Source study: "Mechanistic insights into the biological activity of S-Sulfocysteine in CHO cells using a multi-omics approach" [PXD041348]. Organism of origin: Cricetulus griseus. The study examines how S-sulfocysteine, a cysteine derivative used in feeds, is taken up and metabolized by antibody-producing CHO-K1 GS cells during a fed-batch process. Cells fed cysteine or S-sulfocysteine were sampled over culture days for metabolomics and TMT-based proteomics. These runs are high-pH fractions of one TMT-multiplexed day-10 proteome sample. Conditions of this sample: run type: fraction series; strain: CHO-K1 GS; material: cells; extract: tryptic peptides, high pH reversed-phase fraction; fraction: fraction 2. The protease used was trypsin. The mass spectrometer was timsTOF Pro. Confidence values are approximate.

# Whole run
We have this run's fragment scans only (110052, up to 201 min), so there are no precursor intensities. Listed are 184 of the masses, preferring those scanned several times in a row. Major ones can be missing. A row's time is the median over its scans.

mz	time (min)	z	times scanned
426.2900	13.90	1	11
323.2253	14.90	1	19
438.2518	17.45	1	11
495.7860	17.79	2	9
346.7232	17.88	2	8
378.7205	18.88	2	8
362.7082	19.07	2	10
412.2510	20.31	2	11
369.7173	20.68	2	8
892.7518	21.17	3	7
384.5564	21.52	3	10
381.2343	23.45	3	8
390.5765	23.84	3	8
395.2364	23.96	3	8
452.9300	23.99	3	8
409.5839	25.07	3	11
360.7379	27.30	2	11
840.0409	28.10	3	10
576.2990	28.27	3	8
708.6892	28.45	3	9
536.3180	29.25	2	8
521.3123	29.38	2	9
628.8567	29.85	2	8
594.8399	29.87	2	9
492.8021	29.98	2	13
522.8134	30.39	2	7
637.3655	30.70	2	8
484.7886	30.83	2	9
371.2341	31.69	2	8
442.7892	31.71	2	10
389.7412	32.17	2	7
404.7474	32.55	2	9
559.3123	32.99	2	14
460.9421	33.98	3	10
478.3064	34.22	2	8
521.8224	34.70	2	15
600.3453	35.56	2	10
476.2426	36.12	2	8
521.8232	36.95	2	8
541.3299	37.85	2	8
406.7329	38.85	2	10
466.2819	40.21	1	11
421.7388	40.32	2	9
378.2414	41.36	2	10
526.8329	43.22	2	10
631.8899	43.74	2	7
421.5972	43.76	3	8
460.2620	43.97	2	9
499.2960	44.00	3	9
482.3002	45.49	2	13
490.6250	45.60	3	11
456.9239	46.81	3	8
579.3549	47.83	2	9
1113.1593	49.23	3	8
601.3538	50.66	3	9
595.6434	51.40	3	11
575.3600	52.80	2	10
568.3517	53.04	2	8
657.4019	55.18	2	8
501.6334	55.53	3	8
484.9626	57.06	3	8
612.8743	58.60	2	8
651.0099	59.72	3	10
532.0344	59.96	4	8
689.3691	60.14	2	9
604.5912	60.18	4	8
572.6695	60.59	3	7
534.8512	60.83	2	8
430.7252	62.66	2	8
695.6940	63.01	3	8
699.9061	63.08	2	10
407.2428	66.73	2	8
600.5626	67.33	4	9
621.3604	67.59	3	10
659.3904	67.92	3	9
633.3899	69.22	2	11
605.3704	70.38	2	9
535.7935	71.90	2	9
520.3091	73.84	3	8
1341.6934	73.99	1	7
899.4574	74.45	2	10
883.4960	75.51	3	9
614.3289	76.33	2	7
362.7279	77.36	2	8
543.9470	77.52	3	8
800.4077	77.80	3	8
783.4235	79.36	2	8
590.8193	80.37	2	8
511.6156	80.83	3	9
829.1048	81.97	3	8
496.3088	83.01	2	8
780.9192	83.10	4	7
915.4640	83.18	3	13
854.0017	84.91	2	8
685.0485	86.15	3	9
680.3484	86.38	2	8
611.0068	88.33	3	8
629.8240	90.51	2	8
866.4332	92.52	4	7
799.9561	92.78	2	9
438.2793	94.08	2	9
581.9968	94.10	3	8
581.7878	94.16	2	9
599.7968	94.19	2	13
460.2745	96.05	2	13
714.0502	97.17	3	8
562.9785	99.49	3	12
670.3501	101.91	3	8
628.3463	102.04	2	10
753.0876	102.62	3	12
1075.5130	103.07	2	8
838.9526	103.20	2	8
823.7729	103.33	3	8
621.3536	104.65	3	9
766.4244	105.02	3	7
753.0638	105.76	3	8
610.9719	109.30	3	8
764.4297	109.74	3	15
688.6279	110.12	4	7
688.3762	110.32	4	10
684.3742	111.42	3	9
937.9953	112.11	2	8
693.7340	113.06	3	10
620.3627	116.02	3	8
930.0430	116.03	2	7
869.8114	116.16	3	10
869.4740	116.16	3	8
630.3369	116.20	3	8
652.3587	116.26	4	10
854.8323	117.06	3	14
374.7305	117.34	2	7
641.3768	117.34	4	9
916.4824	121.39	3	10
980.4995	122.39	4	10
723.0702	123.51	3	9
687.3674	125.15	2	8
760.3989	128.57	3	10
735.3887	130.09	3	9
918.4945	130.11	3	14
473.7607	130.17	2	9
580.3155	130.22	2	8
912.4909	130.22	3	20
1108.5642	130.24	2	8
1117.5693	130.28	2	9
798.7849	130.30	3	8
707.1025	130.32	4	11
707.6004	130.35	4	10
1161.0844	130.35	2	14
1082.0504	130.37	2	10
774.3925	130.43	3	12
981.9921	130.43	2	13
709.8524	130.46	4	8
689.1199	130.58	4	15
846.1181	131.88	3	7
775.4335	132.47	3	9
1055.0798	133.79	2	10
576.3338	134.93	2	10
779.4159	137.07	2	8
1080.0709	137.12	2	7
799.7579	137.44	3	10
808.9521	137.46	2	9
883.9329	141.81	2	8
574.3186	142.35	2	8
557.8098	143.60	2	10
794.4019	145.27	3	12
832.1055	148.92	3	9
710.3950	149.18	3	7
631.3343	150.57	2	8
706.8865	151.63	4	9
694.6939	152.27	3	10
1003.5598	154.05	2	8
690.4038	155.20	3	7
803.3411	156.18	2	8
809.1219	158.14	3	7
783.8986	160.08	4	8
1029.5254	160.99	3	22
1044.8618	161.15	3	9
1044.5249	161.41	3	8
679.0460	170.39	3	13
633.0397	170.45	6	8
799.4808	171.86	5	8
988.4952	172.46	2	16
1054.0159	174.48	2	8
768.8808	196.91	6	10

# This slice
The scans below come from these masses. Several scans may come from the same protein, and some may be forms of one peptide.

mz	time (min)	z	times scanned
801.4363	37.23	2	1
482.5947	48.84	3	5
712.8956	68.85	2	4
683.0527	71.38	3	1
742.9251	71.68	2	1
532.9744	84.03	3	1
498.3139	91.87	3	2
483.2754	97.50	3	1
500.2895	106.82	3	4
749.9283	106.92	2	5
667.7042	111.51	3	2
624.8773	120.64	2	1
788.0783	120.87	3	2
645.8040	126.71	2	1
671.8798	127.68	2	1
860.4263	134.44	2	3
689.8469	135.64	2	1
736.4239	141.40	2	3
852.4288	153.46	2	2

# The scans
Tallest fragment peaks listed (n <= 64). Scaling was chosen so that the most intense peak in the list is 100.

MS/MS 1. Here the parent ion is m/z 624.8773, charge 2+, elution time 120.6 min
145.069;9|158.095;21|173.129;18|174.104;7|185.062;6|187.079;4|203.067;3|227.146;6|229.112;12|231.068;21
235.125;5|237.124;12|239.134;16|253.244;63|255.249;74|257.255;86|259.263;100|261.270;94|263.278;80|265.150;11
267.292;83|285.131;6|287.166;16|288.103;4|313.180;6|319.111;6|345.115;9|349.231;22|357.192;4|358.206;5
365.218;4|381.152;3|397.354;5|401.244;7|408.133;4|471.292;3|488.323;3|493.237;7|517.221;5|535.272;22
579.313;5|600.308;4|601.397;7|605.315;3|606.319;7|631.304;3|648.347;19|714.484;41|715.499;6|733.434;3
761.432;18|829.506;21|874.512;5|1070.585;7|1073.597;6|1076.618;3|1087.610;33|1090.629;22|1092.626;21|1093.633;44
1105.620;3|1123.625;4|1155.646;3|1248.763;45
Peak identities: 488.323 [y4]; 601.397 [y5 +I]; 714.484 [y6 +L]; 829.506 [y7 +D]; 535.272 [b2 +(+304.21)-DD]; 648.347 [b3 +L]; 761.432 [b4 +I]; 874.512 [b5 +L]; 158.095 [y1-NH3]; 358.206 [y3-NH3]; 471.292 [y4-NH3]; 349.231 [y6-NH3++]; 733.434 [a4]
Peptide: (+304.21)-DDLILSLR
Confidence: 50%
Could also be: (+304.21)-DDLLLSIR (50%)

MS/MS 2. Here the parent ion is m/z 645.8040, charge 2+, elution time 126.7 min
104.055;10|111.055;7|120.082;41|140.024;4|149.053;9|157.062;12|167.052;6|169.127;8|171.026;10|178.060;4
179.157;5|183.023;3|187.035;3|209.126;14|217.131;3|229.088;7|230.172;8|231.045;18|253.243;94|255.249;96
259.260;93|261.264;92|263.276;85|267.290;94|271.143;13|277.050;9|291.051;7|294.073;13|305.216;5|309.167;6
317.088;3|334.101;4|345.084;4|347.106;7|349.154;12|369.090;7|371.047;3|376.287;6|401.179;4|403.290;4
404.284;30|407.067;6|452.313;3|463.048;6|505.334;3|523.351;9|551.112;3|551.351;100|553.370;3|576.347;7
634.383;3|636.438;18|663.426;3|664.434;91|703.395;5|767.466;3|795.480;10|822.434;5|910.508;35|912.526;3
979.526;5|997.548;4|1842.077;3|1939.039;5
Peak identities: 294.073 [y2 +C(+57.02)D]; 404.284 [b1 +(+304.21)-V]; 551.351 [b2 +F]; 664.434 [b3 +I]; 795.480 [b4 +M]; 910.508 [b5 +D]; 997.548 [b6 +S]; 979.526 [b6-H2O]; 376.287 [a1]; 523.351 [a2]; 636.438 [a3]; 104.055 [imm(M)]; 120.082 [imm(F)]; 305.216 [cleaved tag]
Peptide: (+304.21)-VFIMDSC(+57.02)D
Confidence: 98%

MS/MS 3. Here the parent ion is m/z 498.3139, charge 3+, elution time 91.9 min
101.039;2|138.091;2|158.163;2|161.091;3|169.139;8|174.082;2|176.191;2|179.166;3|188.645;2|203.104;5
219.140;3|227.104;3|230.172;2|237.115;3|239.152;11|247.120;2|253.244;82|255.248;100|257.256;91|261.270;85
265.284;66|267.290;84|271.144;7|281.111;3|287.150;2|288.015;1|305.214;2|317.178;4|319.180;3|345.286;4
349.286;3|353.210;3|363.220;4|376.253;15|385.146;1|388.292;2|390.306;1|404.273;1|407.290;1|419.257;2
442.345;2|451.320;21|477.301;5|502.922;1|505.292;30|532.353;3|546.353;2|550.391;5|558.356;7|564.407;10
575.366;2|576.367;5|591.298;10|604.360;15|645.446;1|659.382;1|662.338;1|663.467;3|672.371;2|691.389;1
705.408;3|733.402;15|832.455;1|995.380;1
Peak identities: 451.320 [y1 +K(+304.21)]; 564.407 [y2 +I]; 663.467 [y3 +V]; 376.253 [b1 +(+304.21)-A]; 505.292 [b2 +E]; 604.360 [b3 +V]; 733.402 [b4 +E]; 477.301 [a2]; 576.367 [a3]; 705.408 [a4]; 305.214 [cleaved tag]
Peptide: (+304.21)-AEVEPVIK(+304.21)
Confidence: 99%

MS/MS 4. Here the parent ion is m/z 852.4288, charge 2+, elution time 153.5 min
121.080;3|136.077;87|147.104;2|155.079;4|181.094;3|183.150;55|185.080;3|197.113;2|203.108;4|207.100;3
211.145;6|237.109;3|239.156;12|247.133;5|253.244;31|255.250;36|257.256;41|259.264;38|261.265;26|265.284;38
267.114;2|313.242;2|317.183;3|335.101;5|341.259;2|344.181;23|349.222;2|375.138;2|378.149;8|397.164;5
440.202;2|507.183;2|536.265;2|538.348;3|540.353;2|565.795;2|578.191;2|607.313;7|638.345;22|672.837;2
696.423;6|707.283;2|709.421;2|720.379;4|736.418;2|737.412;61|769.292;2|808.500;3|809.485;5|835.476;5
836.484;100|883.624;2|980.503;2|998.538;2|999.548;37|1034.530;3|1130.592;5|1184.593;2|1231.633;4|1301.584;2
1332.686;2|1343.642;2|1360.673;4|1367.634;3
Peak identities: 247.133 [y2 +ID]; 344.181 [y3 +P]; 638.345 [b3 +(+304.21)-GFE]; 737.412 [b4 +V]; 836.484 [b5 +V]; 999.548 [b6 +Y]; 1130.592 [b7 +M]; 1231.633 [b8 +T]; 1360.673 [b9 +E]; 709.421 [a4]; 1332.686 [a9]; 183.150 [PI-CO internal]; 211.145 [PI internal]; 136.077 [imm(Y)]
Peptide: (+304.21)-GFEVVYMTEPID
Confidence: 99%

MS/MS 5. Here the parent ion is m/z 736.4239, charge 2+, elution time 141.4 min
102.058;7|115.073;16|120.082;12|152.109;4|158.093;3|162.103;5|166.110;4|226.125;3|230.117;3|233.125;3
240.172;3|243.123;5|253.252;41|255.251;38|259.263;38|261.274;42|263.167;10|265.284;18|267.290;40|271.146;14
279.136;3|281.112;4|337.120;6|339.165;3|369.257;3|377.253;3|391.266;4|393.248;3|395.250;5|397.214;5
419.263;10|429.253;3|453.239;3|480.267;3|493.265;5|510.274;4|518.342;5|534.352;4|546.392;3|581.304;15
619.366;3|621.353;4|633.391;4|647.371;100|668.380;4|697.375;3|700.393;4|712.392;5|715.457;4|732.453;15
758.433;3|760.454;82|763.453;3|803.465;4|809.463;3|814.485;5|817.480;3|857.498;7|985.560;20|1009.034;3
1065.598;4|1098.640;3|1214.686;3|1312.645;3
Peak identities: 712.392 [y6]; 419.263 [b1 +(+304.21)-N]; 647.371 [b3 +VE]; 760.454 [b4 +I]; 857.498 [b5 +P]; 985.560 [b6 +Q]; 1098.640 [b7 +L]; 391.266 [a1]; 619.366 [a3]; 732.453 [a4]; 581.304 [PQLNQ internal]
Peptide: (+304.21)-NVEIPQLNQL
Confidence: 95%

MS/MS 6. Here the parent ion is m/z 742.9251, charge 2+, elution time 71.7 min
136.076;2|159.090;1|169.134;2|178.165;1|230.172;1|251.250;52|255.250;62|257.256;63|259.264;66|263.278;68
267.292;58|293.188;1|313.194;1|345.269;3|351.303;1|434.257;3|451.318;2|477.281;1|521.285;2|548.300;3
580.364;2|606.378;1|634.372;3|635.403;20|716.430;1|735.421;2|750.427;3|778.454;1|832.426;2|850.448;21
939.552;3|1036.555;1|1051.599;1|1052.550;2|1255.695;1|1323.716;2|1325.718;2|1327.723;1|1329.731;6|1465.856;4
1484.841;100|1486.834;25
Peak identities: 451.318 [y1 +K(+304.21)]; 635.403 [y3 +PS]; 750.427 [y4 +D]; 1051.599 [y7 +SLT]; 434.257 [b1 +(+304.21)-E]; 521.285 [b2 +S]; 634.372 [b3 +L]; 735.421 [b4 +T]; 850.448 [b5 +D]; 832.426 [b5-H2O]; 606.378 [a3]; 1484.841 [parent]
Peptide: (+304.21)-ESLTDPSK(+304.21)
Confidence: 75%

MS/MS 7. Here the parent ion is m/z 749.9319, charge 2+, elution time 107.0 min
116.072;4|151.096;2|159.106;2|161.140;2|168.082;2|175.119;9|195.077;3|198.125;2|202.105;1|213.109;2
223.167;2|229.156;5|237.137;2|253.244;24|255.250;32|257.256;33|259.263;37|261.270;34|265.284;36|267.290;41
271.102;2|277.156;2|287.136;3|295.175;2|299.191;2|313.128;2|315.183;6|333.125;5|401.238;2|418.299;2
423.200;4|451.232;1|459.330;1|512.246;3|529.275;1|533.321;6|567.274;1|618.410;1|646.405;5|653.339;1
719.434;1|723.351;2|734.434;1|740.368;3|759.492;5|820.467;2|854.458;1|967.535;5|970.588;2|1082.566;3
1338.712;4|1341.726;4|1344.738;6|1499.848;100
Peak identities: 175.119 [y1 +R]; 529.275 [y4 +PQE]; 740.368 [y6 +PN]; 418.299 [b1 +(+304.21)-I]; 533.321 [b2 +D]; 646.405 [b3 +I]; 759.492 [b4 +I]; 970.588 [b6 +PN]; 287.136 [y2-NH3]; 512.246 [y4-NH3]; 618.410 [a3]
Peptide: (+304.21)-IDIIPNPQER
Confidence: 90%

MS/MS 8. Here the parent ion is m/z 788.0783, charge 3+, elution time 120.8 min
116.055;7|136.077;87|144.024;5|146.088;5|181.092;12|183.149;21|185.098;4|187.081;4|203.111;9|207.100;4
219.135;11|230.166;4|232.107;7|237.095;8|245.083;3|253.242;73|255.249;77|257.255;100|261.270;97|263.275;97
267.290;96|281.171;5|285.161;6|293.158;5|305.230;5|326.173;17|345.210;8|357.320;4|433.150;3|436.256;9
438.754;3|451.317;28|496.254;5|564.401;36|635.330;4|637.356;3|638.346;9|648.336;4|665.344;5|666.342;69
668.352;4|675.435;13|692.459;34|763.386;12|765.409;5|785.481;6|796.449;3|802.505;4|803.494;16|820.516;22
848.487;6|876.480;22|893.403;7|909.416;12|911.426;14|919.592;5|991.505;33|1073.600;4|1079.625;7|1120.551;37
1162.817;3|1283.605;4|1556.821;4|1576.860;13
Peak identities: 451.317 [y1 +K(+304.21)]; 564.401 [y2 +L]; 692.459 [y3 +Q]; 820.516 [y4 +Q]; 919.592 [y5 +V]; 1079.625 [y6 +C(+57.02)]; 436.256 [b1 +(+304.21)-M]; 666.342 [b3 +TE]; 763.386 [b4 +P]; 876.480 [b5 +I]; 991.505 [b6 +D]; 1120.551 [b7 +E]; 1283.605 [b8 +Y]; 675.435 [y3-NH3]; 802.505 [y4-H2O]; 803.494 [y4-NH3]; 648.336 [b3-H2O]; 638.346 [a3]; 848.487 [a5]; 136.077 [imm(Y)]
Peptide: (+304.21)-MTEPIDEYC(+57.02)VQQLK(+304.21)
Confidence: 99%

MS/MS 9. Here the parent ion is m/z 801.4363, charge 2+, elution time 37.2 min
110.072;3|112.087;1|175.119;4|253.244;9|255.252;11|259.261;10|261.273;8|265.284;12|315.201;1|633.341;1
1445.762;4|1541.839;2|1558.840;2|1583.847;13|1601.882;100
Peak identities: 175.119 [y1 +R]; 633.341 [y5]; 110.072 [imm(H)]; 112.087 [imm(R-NH3)]
Peptide: (+304.21)-LGIHEDSTNRR
Confidence: 60%

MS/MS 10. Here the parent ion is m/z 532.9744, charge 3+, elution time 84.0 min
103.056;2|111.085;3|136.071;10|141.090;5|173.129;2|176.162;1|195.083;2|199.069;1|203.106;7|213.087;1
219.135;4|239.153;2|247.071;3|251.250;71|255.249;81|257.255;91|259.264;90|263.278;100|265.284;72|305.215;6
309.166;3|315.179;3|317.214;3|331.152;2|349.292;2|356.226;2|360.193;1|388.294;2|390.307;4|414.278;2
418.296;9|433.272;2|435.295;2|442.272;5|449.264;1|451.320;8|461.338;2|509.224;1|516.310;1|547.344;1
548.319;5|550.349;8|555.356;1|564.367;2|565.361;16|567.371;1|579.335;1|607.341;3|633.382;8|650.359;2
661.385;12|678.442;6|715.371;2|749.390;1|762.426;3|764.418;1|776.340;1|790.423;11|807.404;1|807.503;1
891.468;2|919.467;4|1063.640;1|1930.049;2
Peak identities: 451.320 [y1 +K(+304.21)]; 565.361 [y2 +N]; 678.442 [y3 +L]; 807.503 [y4 +E]; 418.296 [b1 +(+304.21)-I]; 661.385 [b3 +DQ]; 790.423 [b4 +E]; 919.467 [b5 +E]; 390.307 [a1]; 633.382 [a3]; 762.426 [a4]; 891.468 [a5]; 305.215 [cleaved tag]
Peptide: (+304.21)-IDQEELNK(+304.21)
Confidence: 90%

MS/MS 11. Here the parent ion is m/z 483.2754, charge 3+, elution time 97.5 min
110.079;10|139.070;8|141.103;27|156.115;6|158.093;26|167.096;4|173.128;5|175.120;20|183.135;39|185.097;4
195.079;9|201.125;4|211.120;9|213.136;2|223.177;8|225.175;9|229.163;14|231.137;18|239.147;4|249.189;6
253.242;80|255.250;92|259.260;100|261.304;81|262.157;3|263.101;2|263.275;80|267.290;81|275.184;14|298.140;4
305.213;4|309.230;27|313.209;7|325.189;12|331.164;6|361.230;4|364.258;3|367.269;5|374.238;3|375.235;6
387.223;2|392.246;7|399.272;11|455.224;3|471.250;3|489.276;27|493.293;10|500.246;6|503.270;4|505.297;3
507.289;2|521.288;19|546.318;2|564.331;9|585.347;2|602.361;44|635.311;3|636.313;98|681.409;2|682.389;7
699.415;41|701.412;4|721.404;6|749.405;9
Peak identities: 175.120 [y1 +R]; 375.235 [y3 +IS]; 489.276 [y4 +N]; 602.361 [y5 +L]; 699.415 [y6 +P]; 392.246 [b1 +(+304.21)-S]; 521.288 [b2 +E]; 636.313 [b3 +D]; 749.405 [b4 +L]; 158.093 [y1-NH3]; 681.409 [y6-H2O]; 682.389 [y6-NH3]; 493.293 [a2]; 721.404 [a4]; 325.189 [PLN internal]; 305.213 [cleaved tag]
Peptide: (+304.21)-SEDLPLNISR
Confidence: 50%
Could also be: (+304.21)-SEDIPLNLSR (50%)

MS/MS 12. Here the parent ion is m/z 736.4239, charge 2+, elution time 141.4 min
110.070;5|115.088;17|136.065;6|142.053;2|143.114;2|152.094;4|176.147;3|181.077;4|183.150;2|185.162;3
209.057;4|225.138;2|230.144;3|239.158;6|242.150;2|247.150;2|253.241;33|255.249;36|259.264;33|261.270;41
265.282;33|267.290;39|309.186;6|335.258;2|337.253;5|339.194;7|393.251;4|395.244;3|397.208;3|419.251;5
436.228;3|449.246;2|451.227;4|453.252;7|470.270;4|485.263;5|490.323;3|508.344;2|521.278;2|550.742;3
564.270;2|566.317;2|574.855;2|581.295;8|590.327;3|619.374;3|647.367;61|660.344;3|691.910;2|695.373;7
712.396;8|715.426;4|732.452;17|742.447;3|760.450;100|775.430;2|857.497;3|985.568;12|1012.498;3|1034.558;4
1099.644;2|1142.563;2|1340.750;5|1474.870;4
The same precursor as scan 5 and at about the same time. Recurring here: that scan's b3, b4, b5, b6 and y6.
Peak identities: 712.396 [y6]; 419.251 [b1 +(+304.21)-N]; 647.367 [b3 +VE]; 760.450 [b4 +I]; 857.497 [b5 +P]; 985.568 [b6 +Q]; 1340.750 [b9 +LNQ]; 242.150 [y2-H2O]; 470.270 [y4-NH3]; 695.373 [y6-NH3]; 742.447 [b4-H2O]; 490.323 [a2]; 619.374 [a3]; 732.452 [a4]
Peptide: (+304.21)-NVEIPQLNQL
Confidence: 98%

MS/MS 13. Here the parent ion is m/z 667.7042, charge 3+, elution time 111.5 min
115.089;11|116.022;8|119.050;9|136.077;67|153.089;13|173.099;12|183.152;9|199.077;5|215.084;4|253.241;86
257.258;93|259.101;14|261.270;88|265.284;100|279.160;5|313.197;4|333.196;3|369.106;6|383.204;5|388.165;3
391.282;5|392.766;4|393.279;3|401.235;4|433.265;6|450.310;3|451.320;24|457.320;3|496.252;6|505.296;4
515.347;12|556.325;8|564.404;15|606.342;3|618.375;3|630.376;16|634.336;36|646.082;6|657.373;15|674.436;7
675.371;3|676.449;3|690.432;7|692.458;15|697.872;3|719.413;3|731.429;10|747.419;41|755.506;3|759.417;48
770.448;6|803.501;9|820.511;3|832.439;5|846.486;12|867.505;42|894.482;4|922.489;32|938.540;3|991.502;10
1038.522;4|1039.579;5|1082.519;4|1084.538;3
Compared with scan 8, the neutral mass is about 361.12 Da lighter. Shared peaks include scan 8's y1, y2, y3 and y4. Moved by the same mass: that scan's b5 to 515.347 (b2 here), b6 to 630.376 (b3 here), b7 to 759.417 (b4 here), b8 to 922.489 (b5 here).
Peak identities: 451.320 [y1 +K(+304.21)]; 564.404 [y2 +L]; 692.458 [y3 +Q]; 820.511 [y4 +Q]; 496.252 [y9+++]; 515.347 [b2 +(+304.21)-PI]; 630.376 [b3 +D]; 759.417 [b4 +E]; 922.489 [b5 +Y]; 1082.519 [b6 +C(+57.02)]; 803.501 [y4-NH3]; 894.482 [a5]; 388.165 [C(+57.02)VQ internal]; 136.077 [imm(Y)]
Peptide: (+304.21)-PIDEYC(+57.02)VQQLK(+304.21)
Confidence: 99%

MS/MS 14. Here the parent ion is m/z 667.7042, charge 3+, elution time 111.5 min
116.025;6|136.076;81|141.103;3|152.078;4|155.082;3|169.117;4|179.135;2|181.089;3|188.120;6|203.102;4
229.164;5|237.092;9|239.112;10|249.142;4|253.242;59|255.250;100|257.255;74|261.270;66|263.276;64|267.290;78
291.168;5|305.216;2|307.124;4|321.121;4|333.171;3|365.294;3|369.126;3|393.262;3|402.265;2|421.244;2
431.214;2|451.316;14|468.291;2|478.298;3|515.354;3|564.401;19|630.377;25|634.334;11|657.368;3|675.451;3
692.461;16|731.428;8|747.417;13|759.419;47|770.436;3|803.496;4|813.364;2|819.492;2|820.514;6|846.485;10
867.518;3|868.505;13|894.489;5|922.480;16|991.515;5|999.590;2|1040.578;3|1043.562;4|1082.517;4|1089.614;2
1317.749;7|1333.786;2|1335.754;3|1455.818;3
The same precursor as scan 13 and at about the same time. Recurring here: that scan's b3, b4, b5, b6, y1, y2, y3 and y4.
Peak identities: 451.316 [y1 +K(+304.21)]; 564.401 [y2 +L]; 692.461 [y3 +Q]; 820.514 [y4 +Q]; 402.265 [b1 +(+304.21)-P]; 515.354 [b2 +I]; 630.377 [b3 +D]; 759.419 [b4 +E]; 922.480 [b5 +Y]; 1082.517 [b6 +C(+57.02)]; 803.496 [y4-NH3]; 731.428 [a4]; 894.489 [a5]; 136.076 [imm(Y)]; 305.216 [cleaved tag]
Peptide: (+304.21)-PIDEYC(+57.02)VQQLK(+304.21)
Confidence: 99%

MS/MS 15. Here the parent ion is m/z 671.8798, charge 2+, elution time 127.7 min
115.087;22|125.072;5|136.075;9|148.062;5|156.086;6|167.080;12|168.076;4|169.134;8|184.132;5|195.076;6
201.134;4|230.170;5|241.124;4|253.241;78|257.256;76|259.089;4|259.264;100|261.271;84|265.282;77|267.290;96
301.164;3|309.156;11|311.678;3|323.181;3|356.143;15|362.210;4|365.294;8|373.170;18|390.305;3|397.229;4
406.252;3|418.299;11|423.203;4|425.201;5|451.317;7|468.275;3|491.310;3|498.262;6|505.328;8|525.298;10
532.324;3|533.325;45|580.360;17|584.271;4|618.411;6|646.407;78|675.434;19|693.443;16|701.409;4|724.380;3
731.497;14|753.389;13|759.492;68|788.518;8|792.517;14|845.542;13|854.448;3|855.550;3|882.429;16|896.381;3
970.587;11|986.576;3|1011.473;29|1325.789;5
Relative to scan 7, the neutral mass is about 156.10 Da lighter. The peaks in common include that scan's b1, b2, b3, b4 and b6. Shifted by that mass: that scan's y4 to 373.170 (y3 here), y6 to 584.271 (y5 here).
Peak identities: 148.062 [y1 +E]; 373.170 [y3 +PQ]; 584.271 [y5 +PN]; 418.299 [b1 +(+304.21)-I]; 533.325 [b2 +D]; 646.407 [b3 +I]; 759.492 [b4 +I]; 970.587 [b6 +PN]; 259.089 [y2-NH3]; 356.143 [y3-NH3]; 390.305 [a1]; 505.328 [a2]; 618.411 [a3]; 731.497 [a4]; 309.156 [PNP internal]
Peptide: (+304.21)-IDIIPNPQE
Confidence: 95%

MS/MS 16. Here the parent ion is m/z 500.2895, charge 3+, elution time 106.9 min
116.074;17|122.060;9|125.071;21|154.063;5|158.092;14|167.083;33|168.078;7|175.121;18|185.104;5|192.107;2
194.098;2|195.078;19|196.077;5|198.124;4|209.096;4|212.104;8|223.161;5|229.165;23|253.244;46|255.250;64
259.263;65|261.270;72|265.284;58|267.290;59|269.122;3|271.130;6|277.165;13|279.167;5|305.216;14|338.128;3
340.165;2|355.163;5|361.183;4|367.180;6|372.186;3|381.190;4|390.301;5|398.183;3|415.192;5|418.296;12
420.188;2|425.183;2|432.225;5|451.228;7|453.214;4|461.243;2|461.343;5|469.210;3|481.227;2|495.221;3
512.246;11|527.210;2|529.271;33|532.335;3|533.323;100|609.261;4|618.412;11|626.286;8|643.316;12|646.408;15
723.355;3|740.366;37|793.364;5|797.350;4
The same neutral mass as scan 7, at another charge and at about the same time. Recurring here: that scan's b1, b2, b3, y1, y4 and y6.
Peak identities: 175.121 [y1 +R]; 432.225 [y3 +QE]; 529.271 [y4 +P]; 643.316 [y5 +N]; 740.366 [y6 +P]; 418.296 [b1 +(+304.21)-I]; 533.323 [b2 +D]; 646.408 [b3 +I]; 158.092 [y1-NH3]; 415.192 [y3-NH3]; 512.246 [y4-NH3]; 626.286 [y5-NH3]; 390.301 [a1]; 618.412 [a3]; 355.163 [PQE internal]; 305.216 [cleaved tag]
Peptide: (+304.21)-IDIIPNPQER
Confidence: 99%

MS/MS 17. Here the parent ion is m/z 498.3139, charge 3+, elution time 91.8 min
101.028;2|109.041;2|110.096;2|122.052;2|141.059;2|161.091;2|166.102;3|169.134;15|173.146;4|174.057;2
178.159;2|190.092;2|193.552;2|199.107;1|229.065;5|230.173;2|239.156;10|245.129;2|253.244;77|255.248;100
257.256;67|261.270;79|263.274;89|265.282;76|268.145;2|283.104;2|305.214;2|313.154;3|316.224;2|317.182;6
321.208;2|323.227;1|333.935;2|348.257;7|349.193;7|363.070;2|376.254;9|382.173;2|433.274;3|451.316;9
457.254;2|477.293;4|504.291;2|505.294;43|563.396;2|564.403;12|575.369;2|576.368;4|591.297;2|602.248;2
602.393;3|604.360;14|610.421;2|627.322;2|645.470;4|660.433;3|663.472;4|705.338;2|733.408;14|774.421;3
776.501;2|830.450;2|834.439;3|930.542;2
Same precursor as scan 3 and at about the same time. Shared peaks include scan 3's b1, b2, b3, b4, y1, y2 and y3.
Peak identities: 451.316 [y1 +K(+304.21)]; 564.403 [y2 +I]; 663.472 [y3 +V]; 376.254 [b1 +(+304.21)-A]; 505.294 [b2 +E]; 604.360 [b3 +V]; 733.408 [b4 +E]; 830.450 [b5 +P]; 348.257 [a1]; 477.293 [a2]; 576.368 [a3]; 305.214 [cleaved tag]
Peptide: (+304.21)-AEVEPVIK(+304.21)
Confidence: 99%

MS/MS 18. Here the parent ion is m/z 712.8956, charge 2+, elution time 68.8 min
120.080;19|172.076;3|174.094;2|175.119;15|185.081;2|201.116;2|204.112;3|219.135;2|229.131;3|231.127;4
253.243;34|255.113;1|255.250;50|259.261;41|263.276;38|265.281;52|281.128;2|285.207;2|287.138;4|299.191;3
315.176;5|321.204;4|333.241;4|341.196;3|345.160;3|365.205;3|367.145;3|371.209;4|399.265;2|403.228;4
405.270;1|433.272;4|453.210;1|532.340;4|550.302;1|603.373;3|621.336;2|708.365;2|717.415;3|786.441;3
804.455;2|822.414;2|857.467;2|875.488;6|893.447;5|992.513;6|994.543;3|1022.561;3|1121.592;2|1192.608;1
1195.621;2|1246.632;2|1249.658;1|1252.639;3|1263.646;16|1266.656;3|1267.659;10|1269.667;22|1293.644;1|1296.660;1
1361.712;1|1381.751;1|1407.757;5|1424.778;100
Peak identities: 175.119 [y1 +R]; 403.228 [y3 +VE]; 550.302 [y4 +F]; 621.336 [y5 +A]; 708.365 [y6 +S]; 822.414 [y7 +N]; 893.447 [y8 +A]; 992.513 [y9 +V]; 433.272 [b1 +(+304.21)-Q]; 532.340 [b2 +V]; 603.373 [b3 +A]; 717.415 [b4 +N]; 804.455 [b5 +S]; 875.488 [b6 +A]; 1022.561 [b7 +F]; 287.138 [y2-NH3]; 786.441 [b5-H2O]; 857.467 [b6-H2O]; 405.270 [a1]; 1424.778 [parent]; 120.080 [imm(F)]
Peptide: (+304.21)-QVANSAFVER
Confidence: 99%

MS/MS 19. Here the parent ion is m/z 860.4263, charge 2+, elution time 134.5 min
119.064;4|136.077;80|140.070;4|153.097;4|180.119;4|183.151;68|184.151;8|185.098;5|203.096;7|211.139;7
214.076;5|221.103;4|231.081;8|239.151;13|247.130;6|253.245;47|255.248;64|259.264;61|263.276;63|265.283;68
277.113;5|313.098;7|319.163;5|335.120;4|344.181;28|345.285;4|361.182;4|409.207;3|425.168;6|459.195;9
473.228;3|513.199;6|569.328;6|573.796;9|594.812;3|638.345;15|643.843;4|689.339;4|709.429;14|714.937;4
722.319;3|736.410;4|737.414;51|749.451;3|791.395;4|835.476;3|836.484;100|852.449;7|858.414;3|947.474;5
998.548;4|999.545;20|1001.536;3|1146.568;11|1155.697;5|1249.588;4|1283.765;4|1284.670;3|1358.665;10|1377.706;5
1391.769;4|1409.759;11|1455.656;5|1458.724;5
Relative to scan 4, this peptide measures about 15.99 Da heavier. Shared peaks include scan 4's b3, b4, b5, b6, y2 and y3. Shifted by that mass: scan 4's b7 to 1146.568.
Peak identities: 247.130 [y2 +ID]; 344.181 [y3 +P]; 473.228 [y4 +E]; 638.345 [b3 +(+304.21)-GFE]; 737.414 [b4 +V]; 836.484 [b5 +V]; 999.545 [b6 +Y]; 1146.568 [b7 +M(+15.99)]; 1358.665 [b9-H2O]; 136.077 [imm(Y)]
Peptide: (+304.21)-GFEVVYM(+15.99)TEPID
Confidence: 99%

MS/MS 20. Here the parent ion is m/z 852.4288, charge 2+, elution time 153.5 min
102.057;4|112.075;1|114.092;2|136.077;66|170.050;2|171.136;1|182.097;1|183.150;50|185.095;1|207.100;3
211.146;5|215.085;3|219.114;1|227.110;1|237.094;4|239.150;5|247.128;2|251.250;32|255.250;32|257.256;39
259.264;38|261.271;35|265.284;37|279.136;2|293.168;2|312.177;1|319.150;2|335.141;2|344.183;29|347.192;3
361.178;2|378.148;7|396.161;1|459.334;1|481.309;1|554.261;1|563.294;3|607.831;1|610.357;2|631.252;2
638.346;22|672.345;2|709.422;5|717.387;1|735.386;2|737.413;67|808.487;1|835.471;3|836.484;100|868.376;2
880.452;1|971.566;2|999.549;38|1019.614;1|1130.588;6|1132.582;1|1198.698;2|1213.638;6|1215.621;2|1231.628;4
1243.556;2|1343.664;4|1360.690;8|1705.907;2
The same precursor as scan 4 and at about the same time. Recurring here: scan 4's b4, b5, b6, b7, b8, b9, y2 and y3.
Peak identities: 247.128 [y2 +ID]; 344.183 [y3 +P]; 868.376 [y7]; 638.346 [b3 +(+304.21)-GFE]; 737.413 [b4 +V]; 836.484 [b5 +V]; 999.549 [b6 +Y]; 1130.588 [b7 +M]; 1231.628 [b8 +T]; 1360.690 [b9 +E]; 1213.638 [b8-H2O]; 481.309 [a2]; 610.357 [a3]; 709.422 [a4]; 808.487 [a5]; 183.150 [PI-CO internal]; 211.146 [PI internal]; 378.148 [YMT-H2O internal]; 396.161 [YMT internal]; 136.077 [imm(Y)]
Peptide: (+304.21)-GFEVVYMTEPID
Confidence: 99%

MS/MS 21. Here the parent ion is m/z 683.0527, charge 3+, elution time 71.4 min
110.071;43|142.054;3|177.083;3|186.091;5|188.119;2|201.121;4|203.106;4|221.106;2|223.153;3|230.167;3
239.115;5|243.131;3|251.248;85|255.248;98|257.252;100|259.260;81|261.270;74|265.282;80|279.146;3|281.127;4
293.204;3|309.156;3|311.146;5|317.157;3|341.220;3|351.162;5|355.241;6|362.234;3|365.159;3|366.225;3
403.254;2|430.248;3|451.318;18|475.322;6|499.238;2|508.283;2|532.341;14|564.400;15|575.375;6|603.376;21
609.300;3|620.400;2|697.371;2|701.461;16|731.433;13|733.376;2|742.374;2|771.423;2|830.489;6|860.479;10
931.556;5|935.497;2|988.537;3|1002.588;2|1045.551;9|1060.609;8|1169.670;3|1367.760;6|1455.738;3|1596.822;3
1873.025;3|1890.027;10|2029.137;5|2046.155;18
Peak identities: 451.318 [y1 +K(+304.21)]; 564.400 [y2 +I]; 701.461 [y3 +H]; 931.556 [y5 +TE]; 1002.588 [y6 +A]; 362.234 [b1 +(+304.21)-G]; 475.322 [b2 +L]; 532.341 [b3 +G]; 603.376 [b4 +A]; 731.433 [b5 +Q]; 860.479 [b6 +E]; 988.537 [b7 +Q]; 1045.551 [b8 +G]; 742.374 [b12++]; 1596.822 [b13 +I]; 1169.670 [y8-H2O]; 733.376 [b12-H2O++]; 110.071 [imm(H)]
Peptide: (+304.21)-GLGAQEQGATEHIK(+304.21)
Confidence: 99%

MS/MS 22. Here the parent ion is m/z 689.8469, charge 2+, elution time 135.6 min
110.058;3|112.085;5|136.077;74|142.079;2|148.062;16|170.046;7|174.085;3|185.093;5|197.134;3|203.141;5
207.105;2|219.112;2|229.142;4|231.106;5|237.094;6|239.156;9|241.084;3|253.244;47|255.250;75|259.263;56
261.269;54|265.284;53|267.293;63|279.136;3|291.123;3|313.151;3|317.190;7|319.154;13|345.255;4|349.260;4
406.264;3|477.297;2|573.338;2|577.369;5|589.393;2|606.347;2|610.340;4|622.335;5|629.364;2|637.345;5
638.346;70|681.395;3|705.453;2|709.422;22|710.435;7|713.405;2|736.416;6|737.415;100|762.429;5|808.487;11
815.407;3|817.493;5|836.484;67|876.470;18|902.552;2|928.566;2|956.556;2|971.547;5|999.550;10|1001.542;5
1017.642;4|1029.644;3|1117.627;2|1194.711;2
Compared with scan 4, the neutral mass is about 325.16 Da lighter. Recurring here: that scan's b3, b4, b5 and b6.
Peak identities: 148.062 [y1 +E]; 638.346 [b3 +(+304.21)-GFE]; 737.415 [b4 +V]; 836.484 [b5 +V]; 999.550 [b6 +Y]; 709.422 [a4]; 808.487 [a5]; 971.547 [a6]; 136.077 [imm(Y)]
Peptide: (+304.21)-GFEVVYMTE
Confidence: 90%

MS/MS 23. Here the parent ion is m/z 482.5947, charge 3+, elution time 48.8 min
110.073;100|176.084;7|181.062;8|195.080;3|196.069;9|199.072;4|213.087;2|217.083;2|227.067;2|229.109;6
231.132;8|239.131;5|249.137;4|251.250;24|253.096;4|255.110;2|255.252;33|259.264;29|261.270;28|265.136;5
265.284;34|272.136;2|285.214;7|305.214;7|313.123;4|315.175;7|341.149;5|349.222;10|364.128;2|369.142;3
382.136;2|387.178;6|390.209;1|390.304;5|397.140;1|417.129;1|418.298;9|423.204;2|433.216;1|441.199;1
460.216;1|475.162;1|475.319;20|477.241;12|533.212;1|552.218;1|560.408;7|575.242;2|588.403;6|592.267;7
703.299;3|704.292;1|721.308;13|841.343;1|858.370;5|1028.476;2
Peak identities: 390.209 [y3 +TNR]; 477.241 [y4 +S]; 592.267 [y5 +D]; 721.308 [y6 +E]; 858.370 [y7 +H]; 1028.476 [y9 +GI]; 418.298 [b1 +(+304.21)-L]; 475.319 [b2 +G]; 588.403 [b3 +I]; 272.136 [y2-NH3]; 460.216 [y4-NH3]; 575.242 [y5-NH3]; 703.299 [y6-H2O]; 841.343 [y7-NH3]; 390.304 [a1]; 560.408 [a3]; 382.136 [HED internal]; 110.073 [imm(H)]; 305.214 [cleaved tag]
Peptide: (+304.21)-LGIHEDSTNR
Confidence: 99%

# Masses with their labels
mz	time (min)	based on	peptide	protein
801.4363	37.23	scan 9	(+304.21)-LGIHEDSTNRR (uncertain)	Heat shock protein 90 alpha (cytosolic), class B member 1 (A0A8C2MUK8), if the peptide is right
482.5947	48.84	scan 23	(+304.21)-LGIHEDSTNR	Heat shock protein 90 alpha (cytosolic), class B member 1 (A0A8C2MUK8)
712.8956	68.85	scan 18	(+304.21)-QVANSAFVER	Heat shock protein 90 alpha (cytosolic), class B member 1 (A0A8C2MUK8)
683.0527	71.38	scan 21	(+304.21)-GLGAQEQGATEHIK(+304.21)	Pinx1
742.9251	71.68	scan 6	(+304.21)-ESLTDPSK(+304.21) (uncertain)	Heat shock protein 90 alpha (cytosolic), class B member 1 (A0A8C2MUK8), if the peptide is right
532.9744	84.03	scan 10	(+304.21)-IDQEELNK(+304.21)	Heat shock protein 90 alpha (cytosolic), class B member 1 (A0A8C2MUK8)
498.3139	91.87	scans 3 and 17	(+304.21)-AEVEPVIK(+304.21)	Pinx1
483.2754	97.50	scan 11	(+304.21)-SEDLPLNISR (I or L uncertain)	Heat shock protein 90 alpha (cytosolic), class B member 1 (A0A8C2MUK8)
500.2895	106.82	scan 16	(+304.21)-IDIIPNPQER	Heat shock protein 90 alpha (cytosolic), class B member 1 (A0A8C2MUK8)
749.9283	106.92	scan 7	(+304.21)-IDIIPNPQER	Heat shock protein 90 alpha (cytosolic), class B member 1 (A0A8C2MUK8)
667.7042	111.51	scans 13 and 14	(+304.21)-PIDEYC(+57.02)VQQLK(+304.21)	Heat shock protein 90 alpha (cytosolic), class B member 1 (A0A8C2MUK8)
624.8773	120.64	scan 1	(+304.21)-DDLILSLR (I or L uncertain)	Mms19
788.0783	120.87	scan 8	(+304.21)-MTEPIDEYC(+57.02)VQQLK(+304.21)	Heat shock protein 90 alpha (cytosolic), class B member 1 (A0A8C2MUK8)
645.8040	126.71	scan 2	(+304.21)-VFIMDSC(+57.02)D	Heat shock protein 90 alpha (cytosolic), class B member 1 (A0A8C2MUK8)
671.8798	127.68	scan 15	(+304.21)-IDIIPNPQE	Heat shock protein 90 alpha (cytosolic), class B member 1 (A0A8C2MUK8)
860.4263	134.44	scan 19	(+304.21)-GFEVVYM(+15.99)TEPID	Heat shock protein 90 alpha (cytosolic), class B member 1 (A0A8C2MUK8)
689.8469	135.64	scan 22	(+304.21)-GFEVVYMTE	Heat shock protein 90 alpha (cytosolic), class B member 1 (A0A8C2MUK8)
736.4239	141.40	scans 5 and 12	(+304.21)-NVEIPQLNQL	Mms19
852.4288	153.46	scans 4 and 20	(+304.21)-GFEVVYMTEPID	Heat shock protein 90 alpha (cytosolic), class B member 1 (A0A8C2MUK8)

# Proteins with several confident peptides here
- Scans 1, 5 and 12: 2 peptides of MMS19 nucleotide excision repair protein (Mms19, A0A8C2MUL4). These scans cover residues 240-247 and 729-738 of its 1031 residues.
- Scans 2, 4, 7, 8, 10, 11, 13, 14, 15, 16, 18, 19, 20, 22 and 23: 11 peptides of Heat shock protein 90 alpha (cytosolic), class B member 1 (LOC100754792, A0A8C2MUK8). These scans cover residues 73-82, 277-284, 360-367, 383-392, 439-448, 493-502 and 507-526 of its 724 residues. Scans 6 and 9 may belong here too.
- Scans 3, 17 and 21: 2 peptides of PIN2/TERF1-interacting telomerase inhibitor 1 isoform X1 (Pinx1, A0A9J7J7V0). These scans cover residues 44-57 and 269-276 of its 351 residues.